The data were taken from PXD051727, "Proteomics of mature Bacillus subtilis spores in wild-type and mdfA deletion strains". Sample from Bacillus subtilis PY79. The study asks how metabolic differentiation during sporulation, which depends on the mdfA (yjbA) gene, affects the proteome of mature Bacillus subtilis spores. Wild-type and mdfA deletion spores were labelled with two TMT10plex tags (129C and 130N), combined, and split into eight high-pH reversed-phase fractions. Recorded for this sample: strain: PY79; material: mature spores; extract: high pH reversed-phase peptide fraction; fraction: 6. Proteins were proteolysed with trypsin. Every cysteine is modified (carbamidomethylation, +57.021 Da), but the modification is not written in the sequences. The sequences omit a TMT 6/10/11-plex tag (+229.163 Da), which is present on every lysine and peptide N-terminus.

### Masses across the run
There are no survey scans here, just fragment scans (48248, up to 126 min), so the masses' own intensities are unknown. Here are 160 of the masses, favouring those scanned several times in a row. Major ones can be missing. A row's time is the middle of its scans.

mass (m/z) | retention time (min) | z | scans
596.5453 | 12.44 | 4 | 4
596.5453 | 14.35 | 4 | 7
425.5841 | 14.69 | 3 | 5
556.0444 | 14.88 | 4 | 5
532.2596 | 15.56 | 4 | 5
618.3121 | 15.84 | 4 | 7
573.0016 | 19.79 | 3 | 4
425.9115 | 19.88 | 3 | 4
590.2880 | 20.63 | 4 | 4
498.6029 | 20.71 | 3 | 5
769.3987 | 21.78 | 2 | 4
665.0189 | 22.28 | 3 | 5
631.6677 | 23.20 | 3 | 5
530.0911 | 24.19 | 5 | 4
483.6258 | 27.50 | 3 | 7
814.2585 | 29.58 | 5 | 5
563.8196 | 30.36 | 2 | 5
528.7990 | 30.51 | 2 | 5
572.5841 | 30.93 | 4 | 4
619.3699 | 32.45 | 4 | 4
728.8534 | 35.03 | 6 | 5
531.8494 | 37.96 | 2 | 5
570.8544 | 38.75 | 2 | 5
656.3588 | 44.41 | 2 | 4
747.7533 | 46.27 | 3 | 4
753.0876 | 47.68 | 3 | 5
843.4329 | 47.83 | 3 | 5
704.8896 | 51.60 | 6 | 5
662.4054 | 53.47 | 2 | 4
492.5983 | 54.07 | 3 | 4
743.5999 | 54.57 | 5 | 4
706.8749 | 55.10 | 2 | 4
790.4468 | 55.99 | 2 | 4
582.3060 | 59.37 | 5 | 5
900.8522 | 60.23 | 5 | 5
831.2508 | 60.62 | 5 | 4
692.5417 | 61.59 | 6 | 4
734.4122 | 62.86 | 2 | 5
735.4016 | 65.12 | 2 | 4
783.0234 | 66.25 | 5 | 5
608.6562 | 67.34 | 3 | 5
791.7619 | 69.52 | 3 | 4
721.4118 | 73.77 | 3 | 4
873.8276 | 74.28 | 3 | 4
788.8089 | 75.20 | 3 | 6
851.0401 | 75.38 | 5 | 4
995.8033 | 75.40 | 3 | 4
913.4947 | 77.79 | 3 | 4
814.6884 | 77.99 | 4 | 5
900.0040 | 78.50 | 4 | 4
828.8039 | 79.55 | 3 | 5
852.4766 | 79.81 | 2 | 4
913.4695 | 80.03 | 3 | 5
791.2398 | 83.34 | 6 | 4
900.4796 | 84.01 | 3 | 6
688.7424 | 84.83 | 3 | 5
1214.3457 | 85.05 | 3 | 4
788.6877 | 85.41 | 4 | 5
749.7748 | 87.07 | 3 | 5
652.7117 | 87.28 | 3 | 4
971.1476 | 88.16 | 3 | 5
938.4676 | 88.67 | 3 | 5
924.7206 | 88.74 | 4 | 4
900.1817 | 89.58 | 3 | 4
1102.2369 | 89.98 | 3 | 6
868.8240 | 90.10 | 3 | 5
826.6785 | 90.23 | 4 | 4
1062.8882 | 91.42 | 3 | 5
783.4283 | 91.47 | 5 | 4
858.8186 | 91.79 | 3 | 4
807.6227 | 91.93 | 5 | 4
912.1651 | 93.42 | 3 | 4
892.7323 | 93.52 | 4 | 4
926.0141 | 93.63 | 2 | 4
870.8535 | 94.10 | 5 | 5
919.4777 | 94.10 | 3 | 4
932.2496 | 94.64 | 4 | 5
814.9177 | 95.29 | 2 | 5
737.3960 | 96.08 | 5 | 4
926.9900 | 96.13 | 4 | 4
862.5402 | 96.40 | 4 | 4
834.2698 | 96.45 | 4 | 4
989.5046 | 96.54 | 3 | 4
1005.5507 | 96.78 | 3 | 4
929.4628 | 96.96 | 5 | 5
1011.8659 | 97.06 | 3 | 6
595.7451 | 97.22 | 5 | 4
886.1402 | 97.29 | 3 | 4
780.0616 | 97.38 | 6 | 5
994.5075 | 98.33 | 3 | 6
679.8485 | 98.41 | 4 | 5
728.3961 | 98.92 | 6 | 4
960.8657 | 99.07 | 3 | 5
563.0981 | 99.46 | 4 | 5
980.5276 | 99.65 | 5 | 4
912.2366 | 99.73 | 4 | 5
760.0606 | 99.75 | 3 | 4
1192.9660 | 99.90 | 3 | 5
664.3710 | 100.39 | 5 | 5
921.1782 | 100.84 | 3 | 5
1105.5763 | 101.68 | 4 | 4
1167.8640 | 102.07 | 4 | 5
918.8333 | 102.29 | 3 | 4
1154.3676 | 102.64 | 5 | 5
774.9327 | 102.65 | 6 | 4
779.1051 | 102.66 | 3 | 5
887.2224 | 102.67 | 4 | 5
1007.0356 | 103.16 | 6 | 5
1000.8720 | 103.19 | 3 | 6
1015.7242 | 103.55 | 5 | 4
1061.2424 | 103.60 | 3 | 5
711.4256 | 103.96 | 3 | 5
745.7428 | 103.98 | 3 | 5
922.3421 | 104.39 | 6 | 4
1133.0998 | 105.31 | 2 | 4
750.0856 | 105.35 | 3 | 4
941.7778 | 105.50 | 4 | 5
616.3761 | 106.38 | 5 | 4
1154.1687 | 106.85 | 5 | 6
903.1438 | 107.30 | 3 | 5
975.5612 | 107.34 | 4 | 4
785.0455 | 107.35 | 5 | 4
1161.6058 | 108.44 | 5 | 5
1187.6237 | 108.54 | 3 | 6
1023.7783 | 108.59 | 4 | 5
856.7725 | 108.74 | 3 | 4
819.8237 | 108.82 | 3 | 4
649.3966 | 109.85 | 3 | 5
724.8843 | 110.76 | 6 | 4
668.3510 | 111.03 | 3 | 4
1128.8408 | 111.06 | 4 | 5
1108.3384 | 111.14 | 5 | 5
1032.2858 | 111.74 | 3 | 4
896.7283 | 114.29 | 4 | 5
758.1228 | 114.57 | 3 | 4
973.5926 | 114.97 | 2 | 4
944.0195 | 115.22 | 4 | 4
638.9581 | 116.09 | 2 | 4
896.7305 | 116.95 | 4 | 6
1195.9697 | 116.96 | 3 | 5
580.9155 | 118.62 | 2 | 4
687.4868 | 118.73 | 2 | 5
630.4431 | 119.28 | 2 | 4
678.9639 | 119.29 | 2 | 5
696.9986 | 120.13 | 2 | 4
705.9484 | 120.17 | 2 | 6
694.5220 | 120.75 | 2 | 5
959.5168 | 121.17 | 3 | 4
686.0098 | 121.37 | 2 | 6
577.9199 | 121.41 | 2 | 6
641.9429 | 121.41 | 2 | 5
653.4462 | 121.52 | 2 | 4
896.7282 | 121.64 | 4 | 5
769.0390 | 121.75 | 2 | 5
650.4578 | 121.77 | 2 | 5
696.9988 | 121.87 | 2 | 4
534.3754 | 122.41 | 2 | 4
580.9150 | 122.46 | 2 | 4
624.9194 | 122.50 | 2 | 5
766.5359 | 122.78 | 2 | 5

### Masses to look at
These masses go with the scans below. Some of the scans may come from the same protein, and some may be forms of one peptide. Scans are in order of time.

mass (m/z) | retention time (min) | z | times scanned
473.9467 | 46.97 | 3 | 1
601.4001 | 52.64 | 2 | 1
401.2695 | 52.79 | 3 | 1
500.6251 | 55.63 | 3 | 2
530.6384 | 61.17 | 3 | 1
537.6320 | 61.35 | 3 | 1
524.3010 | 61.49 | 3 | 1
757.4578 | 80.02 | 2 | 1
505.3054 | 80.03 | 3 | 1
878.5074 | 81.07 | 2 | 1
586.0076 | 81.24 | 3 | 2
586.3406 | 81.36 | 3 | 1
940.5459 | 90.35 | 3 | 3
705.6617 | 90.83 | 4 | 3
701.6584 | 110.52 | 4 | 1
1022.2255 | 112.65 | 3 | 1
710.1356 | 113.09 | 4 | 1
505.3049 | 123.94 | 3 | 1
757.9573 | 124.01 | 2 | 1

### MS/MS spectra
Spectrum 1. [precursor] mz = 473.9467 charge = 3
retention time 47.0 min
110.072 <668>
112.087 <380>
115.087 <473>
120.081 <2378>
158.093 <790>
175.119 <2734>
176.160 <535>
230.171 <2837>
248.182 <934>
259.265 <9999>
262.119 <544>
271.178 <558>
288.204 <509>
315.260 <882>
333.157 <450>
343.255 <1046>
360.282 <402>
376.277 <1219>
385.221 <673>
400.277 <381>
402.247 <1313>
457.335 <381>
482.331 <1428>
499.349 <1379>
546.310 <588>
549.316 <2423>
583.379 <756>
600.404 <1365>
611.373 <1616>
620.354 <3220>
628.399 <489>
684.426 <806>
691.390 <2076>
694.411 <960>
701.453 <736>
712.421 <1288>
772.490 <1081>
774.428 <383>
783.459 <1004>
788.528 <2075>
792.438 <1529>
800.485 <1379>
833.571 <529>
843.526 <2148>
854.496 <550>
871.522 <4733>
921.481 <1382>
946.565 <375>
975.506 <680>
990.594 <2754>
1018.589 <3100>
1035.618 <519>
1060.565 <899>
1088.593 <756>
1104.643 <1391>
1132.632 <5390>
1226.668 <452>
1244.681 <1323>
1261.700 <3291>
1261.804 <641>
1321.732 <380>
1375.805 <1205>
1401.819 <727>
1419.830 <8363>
Top hit: IRETAAFNLR, 99%
From: UPF0354 protein YtpQ (ytpQ, O34496)
Fragment matches: y1 = 175.119, y2 = 288.204, y3 = 402.247, y4 = 549.316, y5 = 620.354, y6 = 691.390, y7 = 792.438, y8 = 921.481, b1 = 343.255, b3 = 628.399, b5 = 800.485, b6 = 871.522, b7 = 1018.589, b8 = 1132.632, y1-NH3 = 158.093, y2-NH3 = 271.178, y3-NH3 = 385.221, y7-H2O = 774.428, y9-NH3 = 1060.565, b2-NH3 = 482.331, b3-NH3 = 611.373, b4-NH3 = 712.421, b5-NH3 = 783.459, b6-NH3 = 854.496, a1 = 315.260, a3 = 600.404, a5 = 772.490, a6 = 843.526, a7 = 990.594, a8 = 1104.643, p = 1419.830, internal-FN = 262.119, internal-AFN = 333.157, imm(R-NH3) = 112.087, imm(F) = 120.081, whole tag = 230.171

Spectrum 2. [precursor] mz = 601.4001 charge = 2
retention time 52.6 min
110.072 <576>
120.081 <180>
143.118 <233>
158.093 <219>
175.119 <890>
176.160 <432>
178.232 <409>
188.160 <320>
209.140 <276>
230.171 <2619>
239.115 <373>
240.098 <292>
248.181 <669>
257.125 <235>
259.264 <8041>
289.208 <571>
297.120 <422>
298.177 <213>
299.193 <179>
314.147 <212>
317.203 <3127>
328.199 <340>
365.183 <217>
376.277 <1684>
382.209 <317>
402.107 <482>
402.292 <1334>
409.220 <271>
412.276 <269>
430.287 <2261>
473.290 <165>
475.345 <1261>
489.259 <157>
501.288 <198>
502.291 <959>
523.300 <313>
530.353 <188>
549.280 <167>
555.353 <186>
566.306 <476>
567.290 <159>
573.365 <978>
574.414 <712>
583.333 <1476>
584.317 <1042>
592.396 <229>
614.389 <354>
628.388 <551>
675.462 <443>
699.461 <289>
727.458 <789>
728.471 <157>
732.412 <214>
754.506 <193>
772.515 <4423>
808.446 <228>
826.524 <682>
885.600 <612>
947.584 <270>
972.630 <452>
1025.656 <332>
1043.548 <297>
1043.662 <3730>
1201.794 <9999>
Top hit: SLPTVVK, 99%
From: UPF0354 protein YtpQ (ytpQ, O34496)
Fragment matches: y1 = 376.277, y2 = 475.345, y3 = 574.414, y4 = 675.462, y5 = 772.515, y6 = 885.600, b1 = 317.203, b2 = 430.287, b4 = 628.388, b5 = 727.458, b6 = 826.524, y5-H2O = 754.506, b2-H2O = 412.276, a1 = 289.208, a2 = 402.292, a5 = 699.461, p-H2O(2+) = 592.396, p = 1201.794, internal-PTV = 298.177, whole tag = 230.171

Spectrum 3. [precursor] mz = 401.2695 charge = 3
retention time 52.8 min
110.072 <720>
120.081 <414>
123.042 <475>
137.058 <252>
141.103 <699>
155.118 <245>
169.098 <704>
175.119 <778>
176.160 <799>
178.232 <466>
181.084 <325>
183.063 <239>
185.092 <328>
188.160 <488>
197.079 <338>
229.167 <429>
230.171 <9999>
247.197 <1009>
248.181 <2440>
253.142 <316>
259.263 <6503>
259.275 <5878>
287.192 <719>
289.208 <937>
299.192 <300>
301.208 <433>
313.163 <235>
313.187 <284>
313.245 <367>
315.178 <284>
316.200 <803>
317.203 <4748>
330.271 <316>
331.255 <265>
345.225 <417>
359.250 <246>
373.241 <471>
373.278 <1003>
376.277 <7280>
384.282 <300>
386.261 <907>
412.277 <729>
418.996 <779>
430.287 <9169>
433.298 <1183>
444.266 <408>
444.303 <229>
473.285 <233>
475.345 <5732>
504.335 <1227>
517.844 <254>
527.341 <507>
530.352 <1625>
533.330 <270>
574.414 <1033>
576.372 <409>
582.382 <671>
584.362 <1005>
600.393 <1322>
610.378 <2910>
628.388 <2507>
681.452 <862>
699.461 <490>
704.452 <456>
The same neutral mass as scan 2, at another charge and at about the same time. Recurring here: scan 2's b1, b2, b4, y1, y2 and y3.
Top hit: SLPTVVK, 99%
From: UPF0354 protein YtpQ (ytpQ, O34496)
Fragment matches: y1 = 376.277, y2 = 475.345, y3 = 574.414, b1 = 317.203, b2 = 430.287, b3 = 527.341, b4 = 628.388, y1-NH3 = 359.250, b2-H2O = 412.277, b4-H2O = 610.378, a1 = 289.208, a4 = 600.393, whole tag = 230.171

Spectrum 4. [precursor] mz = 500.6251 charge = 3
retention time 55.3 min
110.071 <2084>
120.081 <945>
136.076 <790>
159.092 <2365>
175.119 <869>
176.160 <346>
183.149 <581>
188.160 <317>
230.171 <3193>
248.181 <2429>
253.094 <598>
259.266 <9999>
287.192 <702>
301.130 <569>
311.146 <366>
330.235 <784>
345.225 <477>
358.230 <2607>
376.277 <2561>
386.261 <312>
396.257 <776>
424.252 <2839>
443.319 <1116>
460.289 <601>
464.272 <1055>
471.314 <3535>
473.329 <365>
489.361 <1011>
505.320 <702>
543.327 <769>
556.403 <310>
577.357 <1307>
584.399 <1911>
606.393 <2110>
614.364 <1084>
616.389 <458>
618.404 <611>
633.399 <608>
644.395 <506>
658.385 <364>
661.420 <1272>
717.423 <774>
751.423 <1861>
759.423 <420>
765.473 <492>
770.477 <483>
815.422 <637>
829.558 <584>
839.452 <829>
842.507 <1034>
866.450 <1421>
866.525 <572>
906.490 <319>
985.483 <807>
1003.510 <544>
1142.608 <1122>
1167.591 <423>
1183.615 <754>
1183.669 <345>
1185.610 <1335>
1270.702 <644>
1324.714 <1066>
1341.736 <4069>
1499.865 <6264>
Top hit: SFLFDREK, 90%
From: UPF0354 protein YtpQ (ytpQ, O34496)
Fragment matches: y1 = 376.277, y2 = 505.320, y3 = 661.420, y7 = 1183.669, b2 = 464.272, b3 = 577.357, b5 = 839.452, y3-NH3 = 644.395, y4-NH3 = 759.423, y5-NH3 = 906.490, p = 1499.865, imm(F) = 120.081, whole tag = 230.171

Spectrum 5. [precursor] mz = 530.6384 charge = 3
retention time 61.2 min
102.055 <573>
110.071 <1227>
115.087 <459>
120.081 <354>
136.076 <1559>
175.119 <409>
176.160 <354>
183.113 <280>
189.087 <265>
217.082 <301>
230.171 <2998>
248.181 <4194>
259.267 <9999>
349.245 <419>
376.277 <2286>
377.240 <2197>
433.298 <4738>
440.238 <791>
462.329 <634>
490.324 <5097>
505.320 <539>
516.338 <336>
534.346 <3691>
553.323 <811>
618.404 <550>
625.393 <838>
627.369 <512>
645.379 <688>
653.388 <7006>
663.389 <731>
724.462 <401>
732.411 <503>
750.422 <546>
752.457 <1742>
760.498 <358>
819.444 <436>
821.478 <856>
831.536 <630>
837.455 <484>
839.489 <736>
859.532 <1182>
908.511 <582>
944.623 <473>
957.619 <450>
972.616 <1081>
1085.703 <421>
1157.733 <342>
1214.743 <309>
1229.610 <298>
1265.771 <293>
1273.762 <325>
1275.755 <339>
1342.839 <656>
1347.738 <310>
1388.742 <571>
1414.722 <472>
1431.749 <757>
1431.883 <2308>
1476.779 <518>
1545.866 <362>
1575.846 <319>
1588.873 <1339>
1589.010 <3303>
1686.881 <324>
Top hit: FIYVSSETGK as its M+1 isotope, 99%
From: Putative NAD(P)H nitroreductase YfhC (yfhC, O31571)
Fragment matches: y1 = 376.277, y2 = 433.298, y3 = 534.346, y4 = 663.389, y5 = 750.422, y6 = 837.455, b1 = 377.240, b2 = 490.324, b3 = 653.388, b4 = 752.457, b5 = 839.489, y3-H2O = 516.338, y4-H2O = 645.379, y5-H2O = 732.411, y6-H2O = 819.444, b5-H2O = 821.478, b6-H2O = 908.511, a1 = 349.245, a2 = 462.329, a3 = 625.393, a4 = 724.462, internal-SE-CO = 189.087, internal-SE = 217.082, imm(E) = 102.055, imm(F) = 120.081, imm(Y) = 136.076, whole tag = 230.171

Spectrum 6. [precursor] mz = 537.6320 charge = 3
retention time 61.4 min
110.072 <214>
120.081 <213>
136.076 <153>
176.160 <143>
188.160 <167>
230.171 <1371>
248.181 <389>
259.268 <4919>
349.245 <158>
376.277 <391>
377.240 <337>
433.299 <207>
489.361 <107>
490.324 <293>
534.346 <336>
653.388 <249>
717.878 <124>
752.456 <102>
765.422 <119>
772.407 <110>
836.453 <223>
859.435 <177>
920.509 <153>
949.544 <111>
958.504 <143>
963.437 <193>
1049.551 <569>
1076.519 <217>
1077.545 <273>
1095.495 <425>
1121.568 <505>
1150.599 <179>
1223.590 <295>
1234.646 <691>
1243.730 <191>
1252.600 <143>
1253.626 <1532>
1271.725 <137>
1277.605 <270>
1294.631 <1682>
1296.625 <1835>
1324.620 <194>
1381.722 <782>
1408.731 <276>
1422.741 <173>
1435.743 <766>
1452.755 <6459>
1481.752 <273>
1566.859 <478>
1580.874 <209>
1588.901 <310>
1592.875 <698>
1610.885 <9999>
Top hit: FIYVSSETGK and a sodium ion in place of a proton (+21.982 Da), position not fixed by the fragments, 40%
From: Putative NAD(P)H nitroreductase YfhC (yfhC, O31571), if the peptide is right
Fragment matches: y1 = 376.277, y2 = 433.299, y3 = 534.346, y5 = 772.407, y6 = 859.435, y7 = 958.504, y8 = 1121.568, y9 = 1234.646, b1 = 377.240, b2 = 490.324, b3 = 653.388, b4 = 752.456, b7 = 1077.545, a1 = 349.245, a7 = 1049.551, p = 1610.885, imm(F) = 120.081, imm(Y) = 136.076, whole tag = 230.171

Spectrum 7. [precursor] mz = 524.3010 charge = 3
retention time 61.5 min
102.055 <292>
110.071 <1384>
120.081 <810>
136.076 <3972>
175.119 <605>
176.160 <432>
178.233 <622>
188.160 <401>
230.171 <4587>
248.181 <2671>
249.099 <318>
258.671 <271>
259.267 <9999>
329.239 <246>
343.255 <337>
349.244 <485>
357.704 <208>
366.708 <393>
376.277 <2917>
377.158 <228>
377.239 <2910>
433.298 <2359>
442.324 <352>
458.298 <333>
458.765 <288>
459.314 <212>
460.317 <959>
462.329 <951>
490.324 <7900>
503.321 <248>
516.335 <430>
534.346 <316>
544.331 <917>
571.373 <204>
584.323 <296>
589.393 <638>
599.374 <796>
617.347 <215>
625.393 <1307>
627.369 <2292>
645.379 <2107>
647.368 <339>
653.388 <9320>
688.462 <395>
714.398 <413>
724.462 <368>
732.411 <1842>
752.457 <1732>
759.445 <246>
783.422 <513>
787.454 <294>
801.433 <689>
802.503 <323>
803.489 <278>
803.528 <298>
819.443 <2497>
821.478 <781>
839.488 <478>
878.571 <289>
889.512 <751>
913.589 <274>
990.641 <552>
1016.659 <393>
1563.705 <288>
Top hit: FIYVSSET(-h2o)GK, 65%; FIYVSSE(-h2o)TGK, 25%
From: Putative NAD(P)H nitroreductase YfhC (yfhC, O31571)
Fragment matches, taking the likeliest candidate: y1 = 376.277, y2 = 433.298, y3 = 516.335, y3(2+) = 258.671, y4 = 645.379, y5 = 732.411, y5(2+) = 366.708, y6 = 819.443, b1 = 377.239, b2 = 490.324, b3 = 653.388, b4 = 752.457, b5 = 839.488, y4-H2O = 627.369, y5-H2O = 714.398, y5-H2O(2+) = 357.704, y6-H2O = 801.433, b5-H2O = 821.478, a1 = 349.244, a2 = 462.329, a3 = 625.393, a4 = 724.462, imm(E) = 102.055, imm(F) = 120.081, imm(Y) = 136.076, whole tag = 230.171

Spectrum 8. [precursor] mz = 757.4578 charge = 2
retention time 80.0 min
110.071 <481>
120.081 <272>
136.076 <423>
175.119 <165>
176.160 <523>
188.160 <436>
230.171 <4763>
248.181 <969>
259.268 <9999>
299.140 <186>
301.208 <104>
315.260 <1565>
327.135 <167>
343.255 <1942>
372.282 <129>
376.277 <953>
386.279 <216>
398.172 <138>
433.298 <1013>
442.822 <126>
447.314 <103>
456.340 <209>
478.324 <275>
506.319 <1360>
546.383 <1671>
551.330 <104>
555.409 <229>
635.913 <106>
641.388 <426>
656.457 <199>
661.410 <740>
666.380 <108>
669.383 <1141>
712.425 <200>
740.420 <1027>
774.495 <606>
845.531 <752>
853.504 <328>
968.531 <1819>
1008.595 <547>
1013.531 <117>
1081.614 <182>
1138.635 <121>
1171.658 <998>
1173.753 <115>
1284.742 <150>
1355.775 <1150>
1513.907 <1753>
Top hit: IYYALDLGK, 99%
From: UPF0354 protein YtpQ (ytpQ, O34496)
Fragment matches: y1 = 376.277, y2 = 433.298, y3 = 546.383, y4 = 661.410, y5 = 774.495, y6 = 845.531, y7 = 1008.595, y8 = 1171.658, b1 = 343.255, b2 = 506.319, b3 = 669.383, b4 = 740.420, b5 = 853.504, b6 = 968.531, b7 = 1081.614, b8 = 1138.635, a1 = 315.260, a2 = 478.324, a3 = 641.388, a4 = 712.425, p = 1513.907, internal-YY-CO = 299.140, internal-YY = 327.135, internal-YYA = 398.172, imm(Y) = 136.076, whole tag = 230.171

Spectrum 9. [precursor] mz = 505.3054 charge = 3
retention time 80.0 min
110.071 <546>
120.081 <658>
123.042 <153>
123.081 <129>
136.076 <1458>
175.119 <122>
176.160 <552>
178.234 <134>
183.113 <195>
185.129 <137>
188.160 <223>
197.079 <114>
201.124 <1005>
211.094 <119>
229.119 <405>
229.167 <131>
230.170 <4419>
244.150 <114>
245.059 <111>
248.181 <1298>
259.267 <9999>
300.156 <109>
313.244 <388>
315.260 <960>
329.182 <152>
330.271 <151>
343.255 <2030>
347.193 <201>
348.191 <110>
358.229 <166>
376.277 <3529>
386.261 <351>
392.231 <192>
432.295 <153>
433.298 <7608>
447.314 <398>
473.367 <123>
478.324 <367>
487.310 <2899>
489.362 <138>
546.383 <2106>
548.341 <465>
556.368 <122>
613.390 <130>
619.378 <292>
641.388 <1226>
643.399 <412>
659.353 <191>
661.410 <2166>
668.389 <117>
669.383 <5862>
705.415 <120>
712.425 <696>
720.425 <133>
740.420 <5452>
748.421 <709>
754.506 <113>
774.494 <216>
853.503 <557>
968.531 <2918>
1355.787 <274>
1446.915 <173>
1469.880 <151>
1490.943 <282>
Same neutral mass as scan 8, at another charge and at about the same time. Recurring here: scan 8's b4, b5, b6, y1, y2, y3, y4 and y5.
Top hit: IYYALDLGK, 99%
From: UPF0354 protein YtpQ (ytpQ, O34496)
Fragment matches: y1 = 376.277, y2 = 433.298, y3 = 546.383, y4 = 661.410, y5 = 774.494, b1 = 343.255, b3 = 669.383, b4 = 740.420, b5 = 853.503, b6 = 968.531, y4-H2O = 643.399, a1 = 315.260, a2 = 478.324, a3 = 641.388, a4 = 712.425, internal-AL = 185.129, internal-LD-CO = 201.124, internal-LD = 229.119, internal-ALD = 300.156, internal-YAL = 348.191, imm(Y) = 136.076, whole tag = 230.170

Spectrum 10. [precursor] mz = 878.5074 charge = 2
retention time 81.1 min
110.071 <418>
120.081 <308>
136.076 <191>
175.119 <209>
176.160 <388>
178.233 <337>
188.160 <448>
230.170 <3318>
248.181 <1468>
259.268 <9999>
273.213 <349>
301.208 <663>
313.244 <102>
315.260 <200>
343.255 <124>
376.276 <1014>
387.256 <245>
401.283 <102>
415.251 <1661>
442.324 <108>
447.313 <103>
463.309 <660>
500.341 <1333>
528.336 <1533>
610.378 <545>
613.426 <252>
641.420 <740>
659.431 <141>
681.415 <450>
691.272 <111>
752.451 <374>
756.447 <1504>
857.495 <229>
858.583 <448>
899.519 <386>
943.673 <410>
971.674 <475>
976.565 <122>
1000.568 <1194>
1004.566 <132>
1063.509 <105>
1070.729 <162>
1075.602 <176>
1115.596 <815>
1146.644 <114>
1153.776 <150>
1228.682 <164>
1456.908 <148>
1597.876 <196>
Top hit: ANLIN(deam)TFAAFSK, 99%
From: Putative NAD(P)H nitroreductase YfhC (yfhC, O31571)
Fragment matches: y1 = 376.276, y2 = 463.309, y3 = 610.378, y4 = 681.415, y5 = 752.451, y6 = 899.519, y7 = 1000.568, y8 = 1115.596, y9 = 1228.682, b1 = 301.208, b2 = 415.251, b3 = 528.336, b4 = 641.420, b5 = 756.447, b6 = 857.495, b7 = 1004.566, b8 = 1075.602, b9 = 1146.644, a1 = 273.213, a2 = 387.256, a3 = 500.341, a4 = 613.426, a7 = 976.565, imm(F) = 120.081, whole tag = 230.170

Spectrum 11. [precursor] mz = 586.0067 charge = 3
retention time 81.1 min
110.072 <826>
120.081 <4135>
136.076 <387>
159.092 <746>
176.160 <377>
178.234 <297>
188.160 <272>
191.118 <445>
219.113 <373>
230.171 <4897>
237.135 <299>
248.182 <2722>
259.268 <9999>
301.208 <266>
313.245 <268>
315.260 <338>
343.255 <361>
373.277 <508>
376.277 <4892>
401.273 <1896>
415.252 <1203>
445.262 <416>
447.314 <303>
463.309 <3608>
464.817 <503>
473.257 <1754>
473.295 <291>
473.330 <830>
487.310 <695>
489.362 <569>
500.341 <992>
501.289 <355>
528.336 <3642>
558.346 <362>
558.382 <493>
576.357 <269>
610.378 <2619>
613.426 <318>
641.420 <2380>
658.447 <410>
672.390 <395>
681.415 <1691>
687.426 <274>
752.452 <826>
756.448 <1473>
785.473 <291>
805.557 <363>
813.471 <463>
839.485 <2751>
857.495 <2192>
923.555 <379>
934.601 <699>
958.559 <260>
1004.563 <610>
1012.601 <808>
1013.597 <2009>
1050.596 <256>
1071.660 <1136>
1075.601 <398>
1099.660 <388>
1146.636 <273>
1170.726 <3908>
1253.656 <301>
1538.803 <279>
Same neutral mass as scan 10, at another charge and at about the same time. The peaks in common include that scan's b7, b8, b9, y1, y2, y3, y4 and y5.
Top hit: ANLIN(deam)TFAAFSK, 99%
From: Putative NAD(P)H nitroreductase YfhC (yfhC, O31571)
Fragment matches: y1 = 376.277, y2 = 463.309, y3 = 610.378, y4 = 681.415, y5 = 752.452, b1 = 301.208, b2 = 415.252, b3 = 528.336, b4 = 641.420, b5 = 756.448, b6 = 857.495, b7 = 1004.563, b8 = 1075.601, b9 = 1146.636, b6-H2O = 839.485, a3 = 500.341, a4 = 613.426, internal-FA-CO = 191.118, internal-FA = 219.113, imm(F) = 120.081, whole tag = 230.171

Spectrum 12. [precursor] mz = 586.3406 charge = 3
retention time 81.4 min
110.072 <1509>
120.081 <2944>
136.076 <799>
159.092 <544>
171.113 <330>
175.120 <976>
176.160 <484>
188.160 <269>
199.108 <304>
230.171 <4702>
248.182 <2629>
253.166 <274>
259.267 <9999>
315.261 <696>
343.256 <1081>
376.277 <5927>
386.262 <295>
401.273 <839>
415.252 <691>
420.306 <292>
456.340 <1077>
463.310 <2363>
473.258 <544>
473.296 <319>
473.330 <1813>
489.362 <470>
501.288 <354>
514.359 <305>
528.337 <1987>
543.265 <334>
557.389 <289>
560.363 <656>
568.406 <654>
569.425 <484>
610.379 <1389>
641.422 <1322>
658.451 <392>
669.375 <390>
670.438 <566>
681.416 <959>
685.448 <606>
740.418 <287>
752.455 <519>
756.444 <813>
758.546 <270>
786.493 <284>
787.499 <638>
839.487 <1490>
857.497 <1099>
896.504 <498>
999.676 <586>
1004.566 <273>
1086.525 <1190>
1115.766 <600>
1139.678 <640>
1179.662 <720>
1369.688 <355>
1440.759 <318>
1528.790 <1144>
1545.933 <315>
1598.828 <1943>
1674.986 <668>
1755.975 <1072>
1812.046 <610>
Top hit: ANLIN(deam)TFAAFSK as its M+1 isotope, 90%
From: Putative NAD(P)H nitroreductase YfhC (yfhC, O31571)
Fragment matches: y1 = 376.277, y2 = 463.310, y3 = 610.379, y4 = 681.416, y5 = 752.455, b2 = 415.252, b3 = 528.337, b4 = 641.422, b5 = 756.444, b6 = 857.497, b7 = 1004.566, b6-H2O = 839.487, imm(F) = 120.081, whole tag = 230.171

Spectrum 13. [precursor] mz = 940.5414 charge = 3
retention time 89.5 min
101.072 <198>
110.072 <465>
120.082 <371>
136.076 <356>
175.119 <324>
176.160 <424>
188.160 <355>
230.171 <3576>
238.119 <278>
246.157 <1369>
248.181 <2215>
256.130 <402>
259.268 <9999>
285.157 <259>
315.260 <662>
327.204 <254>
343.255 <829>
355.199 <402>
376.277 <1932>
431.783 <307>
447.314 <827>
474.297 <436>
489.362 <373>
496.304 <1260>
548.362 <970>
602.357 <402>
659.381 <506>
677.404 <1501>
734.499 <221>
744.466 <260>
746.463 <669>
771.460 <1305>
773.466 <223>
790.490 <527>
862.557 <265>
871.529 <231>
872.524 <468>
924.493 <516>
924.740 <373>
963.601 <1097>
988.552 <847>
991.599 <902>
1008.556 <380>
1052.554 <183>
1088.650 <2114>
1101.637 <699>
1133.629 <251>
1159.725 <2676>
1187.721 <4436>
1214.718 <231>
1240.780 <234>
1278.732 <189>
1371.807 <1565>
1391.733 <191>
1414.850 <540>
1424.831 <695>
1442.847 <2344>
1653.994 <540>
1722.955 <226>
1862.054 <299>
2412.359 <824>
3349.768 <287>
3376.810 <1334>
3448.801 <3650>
Top hit: FKQEPVPSAVILDM(ox)LETAK, 99%
From: Putative NAD(P)H nitroreductase YfhC (yfhC, O31571)
Fragment matches: y1 = 376.277, y2 = 447.314, y3 = 548.362, y4 = 677.404, y5 = 790.490, y7 = 1052.554, y9 = 1278.732, b2 = 734.499, b3 = 862.557, b3(2+) = 431.783, b4 = 991.599, b4(2+) = 496.304, b5 = 1088.650, b6 = 1187.721, b8 = 1371.807, b9 = 1442.847, b10(2+) = 771.460, y5-NH3 = 773.466, y7-CH4SO = 988.552, y8-CH4SO = 1101.637, y9-CH4SO = 1214.718, b9-H2O = 1424.831, a4 = 963.601, a6 = 1159.725, a9 = 1414.850, internal-PSA-H2O = 238.119, internal-PSA = 256.130, internal-VPSA = 355.199, imm(Q) = 101.072, imm(F) = 120.082, whole tag = 230.171
Probable co-eluting peptide: LMQGLVFDQELK [z=2] - b2 = 474.297, y2 = 489.362, b3 = 602.357, b4 = 659.381, y4 = 746.463, b6 = 871.529, y6 = 1008.556, b8 = 1133.629

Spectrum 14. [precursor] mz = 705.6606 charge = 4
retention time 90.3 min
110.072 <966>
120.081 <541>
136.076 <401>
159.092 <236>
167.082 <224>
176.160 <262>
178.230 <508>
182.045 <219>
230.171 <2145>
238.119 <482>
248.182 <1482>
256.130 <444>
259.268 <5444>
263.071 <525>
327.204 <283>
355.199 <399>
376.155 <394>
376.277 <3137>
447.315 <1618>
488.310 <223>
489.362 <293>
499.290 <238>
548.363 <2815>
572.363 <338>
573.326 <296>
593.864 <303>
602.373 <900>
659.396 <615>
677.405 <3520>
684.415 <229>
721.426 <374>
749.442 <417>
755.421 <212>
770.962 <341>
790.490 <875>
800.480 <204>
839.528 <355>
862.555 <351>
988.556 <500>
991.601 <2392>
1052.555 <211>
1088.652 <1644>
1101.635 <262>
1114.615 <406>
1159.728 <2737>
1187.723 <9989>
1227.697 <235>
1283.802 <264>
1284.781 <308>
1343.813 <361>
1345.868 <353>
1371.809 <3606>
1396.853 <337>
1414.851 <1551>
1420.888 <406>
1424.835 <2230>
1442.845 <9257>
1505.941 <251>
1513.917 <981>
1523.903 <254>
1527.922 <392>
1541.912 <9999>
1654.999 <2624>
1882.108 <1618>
Same neutral mass as scan 13, in a different charge state. Shared peaks include scan 13's b8, b9, y1, y2, y3, y4, y5 and y7.
Top hit: FKQEPVPSAVILDM(ox)LETAK, 99%
From: Putative NAD(P)H nitroreductase YfhC (yfhC, O31571)
Fragment matches: y1 = 376.277, y2 = 447.315, y3 = 548.363, y4 = 677.405, y5 = 790.490, y7 = 1052.555, b3 = 862.555, b4 = 991.601, b5 = 1088.652, b6 = 1187.723, b7 = 1284.781, b8 = 1371.809, b9 = 1442.845, b10 = 1541.912, b11 = 1654.999, y4-H2O = 659.396, y7-CH4SO = 988.556, y8-CH4SO = 1101.635, b9-H2O = 1424.835, b10-H2O = 1523.903, a6 = 1159.728, a8 = 1343.813, a9 = 1414.851, a10 = 1513.917, internal-PSA-H2O = 238.119, internal-PSA = 256.130, internal-DM(ox) = 263.071, internal-VPSA = 355.199, internal-LDM(ox) = 376.155, imm(F) = 120.081, whole tag = 230.171

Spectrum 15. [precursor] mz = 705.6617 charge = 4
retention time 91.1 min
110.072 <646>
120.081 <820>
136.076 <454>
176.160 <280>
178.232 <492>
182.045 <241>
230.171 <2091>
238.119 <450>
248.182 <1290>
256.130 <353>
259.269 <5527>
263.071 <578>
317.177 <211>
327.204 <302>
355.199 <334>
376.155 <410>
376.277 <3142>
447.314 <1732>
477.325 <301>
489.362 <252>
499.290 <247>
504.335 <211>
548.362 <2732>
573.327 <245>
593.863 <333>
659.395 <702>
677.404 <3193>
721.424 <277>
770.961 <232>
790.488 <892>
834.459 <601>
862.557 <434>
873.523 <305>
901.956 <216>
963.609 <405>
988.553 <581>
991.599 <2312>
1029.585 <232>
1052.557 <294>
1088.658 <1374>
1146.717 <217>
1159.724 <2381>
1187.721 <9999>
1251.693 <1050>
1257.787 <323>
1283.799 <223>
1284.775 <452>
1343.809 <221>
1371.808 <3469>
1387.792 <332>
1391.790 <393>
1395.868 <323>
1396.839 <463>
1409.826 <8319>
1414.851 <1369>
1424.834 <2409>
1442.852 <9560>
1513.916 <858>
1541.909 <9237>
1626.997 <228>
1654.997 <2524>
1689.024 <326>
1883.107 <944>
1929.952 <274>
Same precursor as scan 14. The peaks in common include scan 14's b10, b11, y1, y2, y3, y4, y5 and y7.
Top hit: FKQEPVPSAVILDM(ox)LETAK, 99%
From: Putative NAD(P)H nitroreductase YfhC (yfhC, O31571)
Fragment matches: y1 = 376.277, y2 = 447.314, y3 = 548.362, y4 = 677.404, y5 = 790.488, y7 = 1052.557, b3 = 862.557, b4 = 991.599, b5 = 1088.658, b6 = 1187.721, b7 = 1284.775, b8 = 1371.808, b9 = 1442.852, b10 = 1541.909, b11 = 1654.997, b13 = 1883.107, y4-H2O = 659.395, y6-CH4SO = 873.523, y7-CH4SO = 988.553, b9-H2O = 1424.834, a4 = 963.609, a6 = 1159.724, a8 = 1343.809, a9 = 1414.851, a10 = 1513.916, a11 = 1626.997, internal-PSA-H2O = 238.119, internal-PSA = 256.130, internal-DM(ox) = 263.071, internal-VPSA = 355.199, internal-LDM(ox) = 376.155, imm(F) = 120.081, whole tag = 230.171

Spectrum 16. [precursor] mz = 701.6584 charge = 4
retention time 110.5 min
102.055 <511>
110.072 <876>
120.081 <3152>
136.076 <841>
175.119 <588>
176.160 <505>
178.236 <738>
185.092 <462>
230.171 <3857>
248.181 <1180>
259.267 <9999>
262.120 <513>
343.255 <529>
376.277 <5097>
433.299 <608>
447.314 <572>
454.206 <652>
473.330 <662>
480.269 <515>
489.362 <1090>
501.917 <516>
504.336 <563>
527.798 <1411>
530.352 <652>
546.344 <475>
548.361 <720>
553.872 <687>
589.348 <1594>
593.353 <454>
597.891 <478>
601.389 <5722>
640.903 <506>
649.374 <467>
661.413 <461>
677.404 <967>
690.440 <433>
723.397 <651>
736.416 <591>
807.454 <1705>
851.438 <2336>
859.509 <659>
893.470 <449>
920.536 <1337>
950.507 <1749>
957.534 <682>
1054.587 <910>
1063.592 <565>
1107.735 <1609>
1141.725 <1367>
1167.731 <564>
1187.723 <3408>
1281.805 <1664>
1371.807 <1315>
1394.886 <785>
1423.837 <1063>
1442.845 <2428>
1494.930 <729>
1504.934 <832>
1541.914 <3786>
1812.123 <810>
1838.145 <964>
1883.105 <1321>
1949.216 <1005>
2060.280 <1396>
Compared with scan 13, this peptide measures about 16.00 Da lighter. Recurring here: scan 13's b6, b8, b9, y1, y2, y3 and y4.
Top hit: FKQEPVPSAVILDMLETAK, 99%
From: Putative NAD(P)H nitroreductase YfhC (yfhC, O31571)
Fragment matches: y1 = 376.277, y2 = 447.314, y3 = 548.361, y4 = 677.404, b6 = 1187.723, b8 = 1371.807, b9 = 1442.845, b10 = 1541.914, b13 = 1883.105, y3-H2O = 530.352, imm(E) = 102.055, imm(F) = 120.081, whole tag = 230.171
Probable co-eluting peptide: SYLEEVINETLSSPLYKK [z=4] - b2 = 480.269, b3 = 593.353, b5 = 851.438, b6 = 950.507, b7 = 1063.592, y9 = 1494.930

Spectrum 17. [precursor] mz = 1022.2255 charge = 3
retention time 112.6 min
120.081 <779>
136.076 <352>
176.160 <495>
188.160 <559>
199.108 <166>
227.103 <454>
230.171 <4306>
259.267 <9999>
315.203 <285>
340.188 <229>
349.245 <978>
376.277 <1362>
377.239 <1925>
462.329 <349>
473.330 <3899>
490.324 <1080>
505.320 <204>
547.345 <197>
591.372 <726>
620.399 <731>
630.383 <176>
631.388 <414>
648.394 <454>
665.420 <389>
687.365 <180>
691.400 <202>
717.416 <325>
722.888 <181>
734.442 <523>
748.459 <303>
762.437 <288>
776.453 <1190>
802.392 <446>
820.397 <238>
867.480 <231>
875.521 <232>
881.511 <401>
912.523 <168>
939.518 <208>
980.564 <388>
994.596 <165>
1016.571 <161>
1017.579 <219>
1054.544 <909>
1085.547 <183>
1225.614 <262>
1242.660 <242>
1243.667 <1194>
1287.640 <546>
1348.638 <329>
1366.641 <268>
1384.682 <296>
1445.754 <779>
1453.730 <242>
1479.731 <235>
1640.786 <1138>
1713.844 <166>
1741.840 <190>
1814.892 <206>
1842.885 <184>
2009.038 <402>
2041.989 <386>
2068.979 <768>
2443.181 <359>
Top hit: ARDDDFAATSSLIQNLQLLAWEK as its M+1 isotope, 85%
From: Putative NAD(P)H nitroreductase YfhC (yfhC, O31571)
Fragment matches: y1 = 376.277, y2 = 505.320, y3 = 691.400, y4 = 762.437, y5 = 875.521, b4 = 687.365, b5 = 802.392, b11 = 1366.641, b12 = 1479.731, b11-H2O = 1348.638, imm(F) = 120.081, whole tag = 230.171

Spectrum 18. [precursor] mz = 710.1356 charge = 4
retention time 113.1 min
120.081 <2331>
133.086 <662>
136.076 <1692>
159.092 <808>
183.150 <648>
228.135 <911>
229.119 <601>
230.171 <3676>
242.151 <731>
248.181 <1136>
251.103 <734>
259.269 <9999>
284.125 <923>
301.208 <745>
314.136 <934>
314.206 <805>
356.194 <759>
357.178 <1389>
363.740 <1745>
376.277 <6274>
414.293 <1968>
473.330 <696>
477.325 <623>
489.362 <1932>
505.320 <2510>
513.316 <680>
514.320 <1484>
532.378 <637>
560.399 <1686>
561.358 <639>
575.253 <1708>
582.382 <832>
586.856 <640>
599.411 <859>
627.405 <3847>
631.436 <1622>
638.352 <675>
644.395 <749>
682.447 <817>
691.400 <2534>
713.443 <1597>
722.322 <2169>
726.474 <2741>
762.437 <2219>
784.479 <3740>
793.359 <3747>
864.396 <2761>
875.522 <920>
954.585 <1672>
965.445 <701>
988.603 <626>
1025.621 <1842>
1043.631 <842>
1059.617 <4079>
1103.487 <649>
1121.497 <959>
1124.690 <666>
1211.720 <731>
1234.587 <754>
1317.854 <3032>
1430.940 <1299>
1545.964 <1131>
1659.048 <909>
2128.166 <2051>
Top hit: DDDFAATSSLIQNLQLLAWEK as its M+1 isotope, 95%
From: Putative NAD(P)H nitroreductase YfhC (yfhC, O31571)
Fragment matches: y1 = 376.277, y2 = 505.320, y3 = 691.400, y4 = 762.437, y5 = 875.522, y6 = 988.603, b3 = 575.253, b4 = 722.322, b5 = 793.359, b6 = 864.396, b7 = 965.445, b9-H2O = 1121.497, b10-H2O = 1234.587, internal-SLI = 314.206, internal-IQN = 356.194, imm(F) = 120.081, imm(W) = 159.092, whole tag = 230.171

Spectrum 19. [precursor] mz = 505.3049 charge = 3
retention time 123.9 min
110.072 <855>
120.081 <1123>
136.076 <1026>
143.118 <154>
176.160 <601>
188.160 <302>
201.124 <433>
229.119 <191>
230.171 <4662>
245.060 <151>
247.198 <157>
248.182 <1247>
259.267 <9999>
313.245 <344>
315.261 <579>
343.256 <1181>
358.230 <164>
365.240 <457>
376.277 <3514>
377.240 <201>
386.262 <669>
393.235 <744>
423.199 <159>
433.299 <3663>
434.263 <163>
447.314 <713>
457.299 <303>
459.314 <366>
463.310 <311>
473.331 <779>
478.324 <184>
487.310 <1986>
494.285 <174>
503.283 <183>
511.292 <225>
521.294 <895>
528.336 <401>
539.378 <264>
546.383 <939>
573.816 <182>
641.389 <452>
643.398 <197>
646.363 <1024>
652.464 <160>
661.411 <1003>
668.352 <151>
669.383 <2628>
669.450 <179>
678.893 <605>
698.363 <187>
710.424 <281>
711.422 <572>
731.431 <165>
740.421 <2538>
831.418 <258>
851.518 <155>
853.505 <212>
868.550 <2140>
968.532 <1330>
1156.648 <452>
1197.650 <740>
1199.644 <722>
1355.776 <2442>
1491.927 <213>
The same precursor as scan 9, but 44 min later. Shared peaks include that scan's b3, b4, b5, b6, y1, y2, y3 and y4.
Top hit: IYYALDLGK, 99%
From: UPF0354 protein YtpQ (ytpQ, O34496)
Fragment matches: y1 = 376.277, y2 = 433.299, y3 = 546.383, y4 = 661.411, b1 = 343.256, b3 = 669.383, b4 = 740.421, b5 = 853.505, b6 = 968.532, y4-H2O = 643.398, a1 = 315.261, a2 = 478.324, a3 = 641.389, imm(Y) = 136.076, whole tag = 230.171

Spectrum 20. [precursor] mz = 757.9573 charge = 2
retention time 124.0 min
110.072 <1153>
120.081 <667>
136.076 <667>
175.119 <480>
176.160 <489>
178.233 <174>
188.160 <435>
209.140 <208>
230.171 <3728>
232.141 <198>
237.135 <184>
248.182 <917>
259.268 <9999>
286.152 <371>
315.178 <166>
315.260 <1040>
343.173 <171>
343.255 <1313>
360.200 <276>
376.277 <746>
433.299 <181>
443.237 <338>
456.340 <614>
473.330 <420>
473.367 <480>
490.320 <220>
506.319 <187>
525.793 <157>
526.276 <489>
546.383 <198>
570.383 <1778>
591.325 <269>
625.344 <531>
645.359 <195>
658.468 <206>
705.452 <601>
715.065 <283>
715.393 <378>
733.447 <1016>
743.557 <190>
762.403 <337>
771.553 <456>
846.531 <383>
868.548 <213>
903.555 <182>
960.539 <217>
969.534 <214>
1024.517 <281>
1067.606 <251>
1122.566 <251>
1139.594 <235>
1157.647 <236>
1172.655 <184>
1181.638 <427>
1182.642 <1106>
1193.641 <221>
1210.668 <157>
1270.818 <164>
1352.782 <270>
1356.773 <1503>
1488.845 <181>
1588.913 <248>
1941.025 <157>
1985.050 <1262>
Top hit: IYYALDLGK as its M+1 isotope, 45%
From: UPF0354 protein YtpQ (ytpQ, O34496), if the peptide is right
Fragment matches: y1 = 376.277, y2 = 433.299, y3 = 546.383, b1 = 343.255, b2 = 506.319, a1 = 315.260, imm(Y) = 136.076, whole tag = 230.171

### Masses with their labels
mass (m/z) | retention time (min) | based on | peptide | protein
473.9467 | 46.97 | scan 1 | IRETAAFNLR | ytpQ
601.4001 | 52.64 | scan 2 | SLPTVVK | ytpQ
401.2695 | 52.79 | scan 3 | SLPTVVK | ytpQ
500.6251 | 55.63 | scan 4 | SFLFDREK | ytpQ
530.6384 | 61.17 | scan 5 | FIYVSSETGK as its M+1 isotope | yfhC
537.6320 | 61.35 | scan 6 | FIYVSSETGK plus a sodium ion in place of a proton (+21.982 Da), site not determined (only a guess) | yfhC, if the peptide is right
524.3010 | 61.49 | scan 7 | FIYVSSET(-h2o)GK (site uncertain) | yfhC
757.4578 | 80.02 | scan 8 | IYYALDLGK | ytpQ
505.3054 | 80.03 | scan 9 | IYYALDLGK | ytpQ
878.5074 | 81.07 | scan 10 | ANLIN(deam)TFAAFSK | yfhC
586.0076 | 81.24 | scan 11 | ANLIN(deam)TFAAFSK | yfhC
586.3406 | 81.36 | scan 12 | ANLIN(deam)TFAAFSK as its M+1 isotope | yfhC
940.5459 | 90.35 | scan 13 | FKQEPVPSAVILDM(ox)LETAK | yfhC
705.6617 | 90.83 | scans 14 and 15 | FKQEPVPSAVILDM(ox)LETAK | yfhC
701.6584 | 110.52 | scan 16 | FKQEPVPSAVILDMLETAK | yfhC
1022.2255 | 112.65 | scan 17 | ARDDDFAATSSLIQNLQLLAWEK as its M+1 isotope | yfhC
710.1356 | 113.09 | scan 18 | DDDFAATSSLIQNLQLLAWEK as its M+1 isotope | yfhC
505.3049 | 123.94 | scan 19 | IYYALDLGK | ytpQ
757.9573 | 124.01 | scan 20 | IYYALDLGK as its M+1 isotope (only a guess) | ytpQ, if the peptide is right

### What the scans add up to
- Scans 1, 2, 3, 4, 8, 9 and 19: 4 peptides of UPF0354 protein YtpQ (ytpQ, O34496). These scans cover residues 22-29, 120-128 and 148-164 of its 269 residues. Scan 20 may belong here too.
- Scans 5, 7, 10, 11, 12, 13, 14, 15, 16, 17 and 18: 5 peptides of Putative NAD(P)H nitroreductase YfhC (yfhC, O31571). These scans cover residues 26-44, 57-78 and 115-137 of its 194 residues. Scan 6 may belong here too.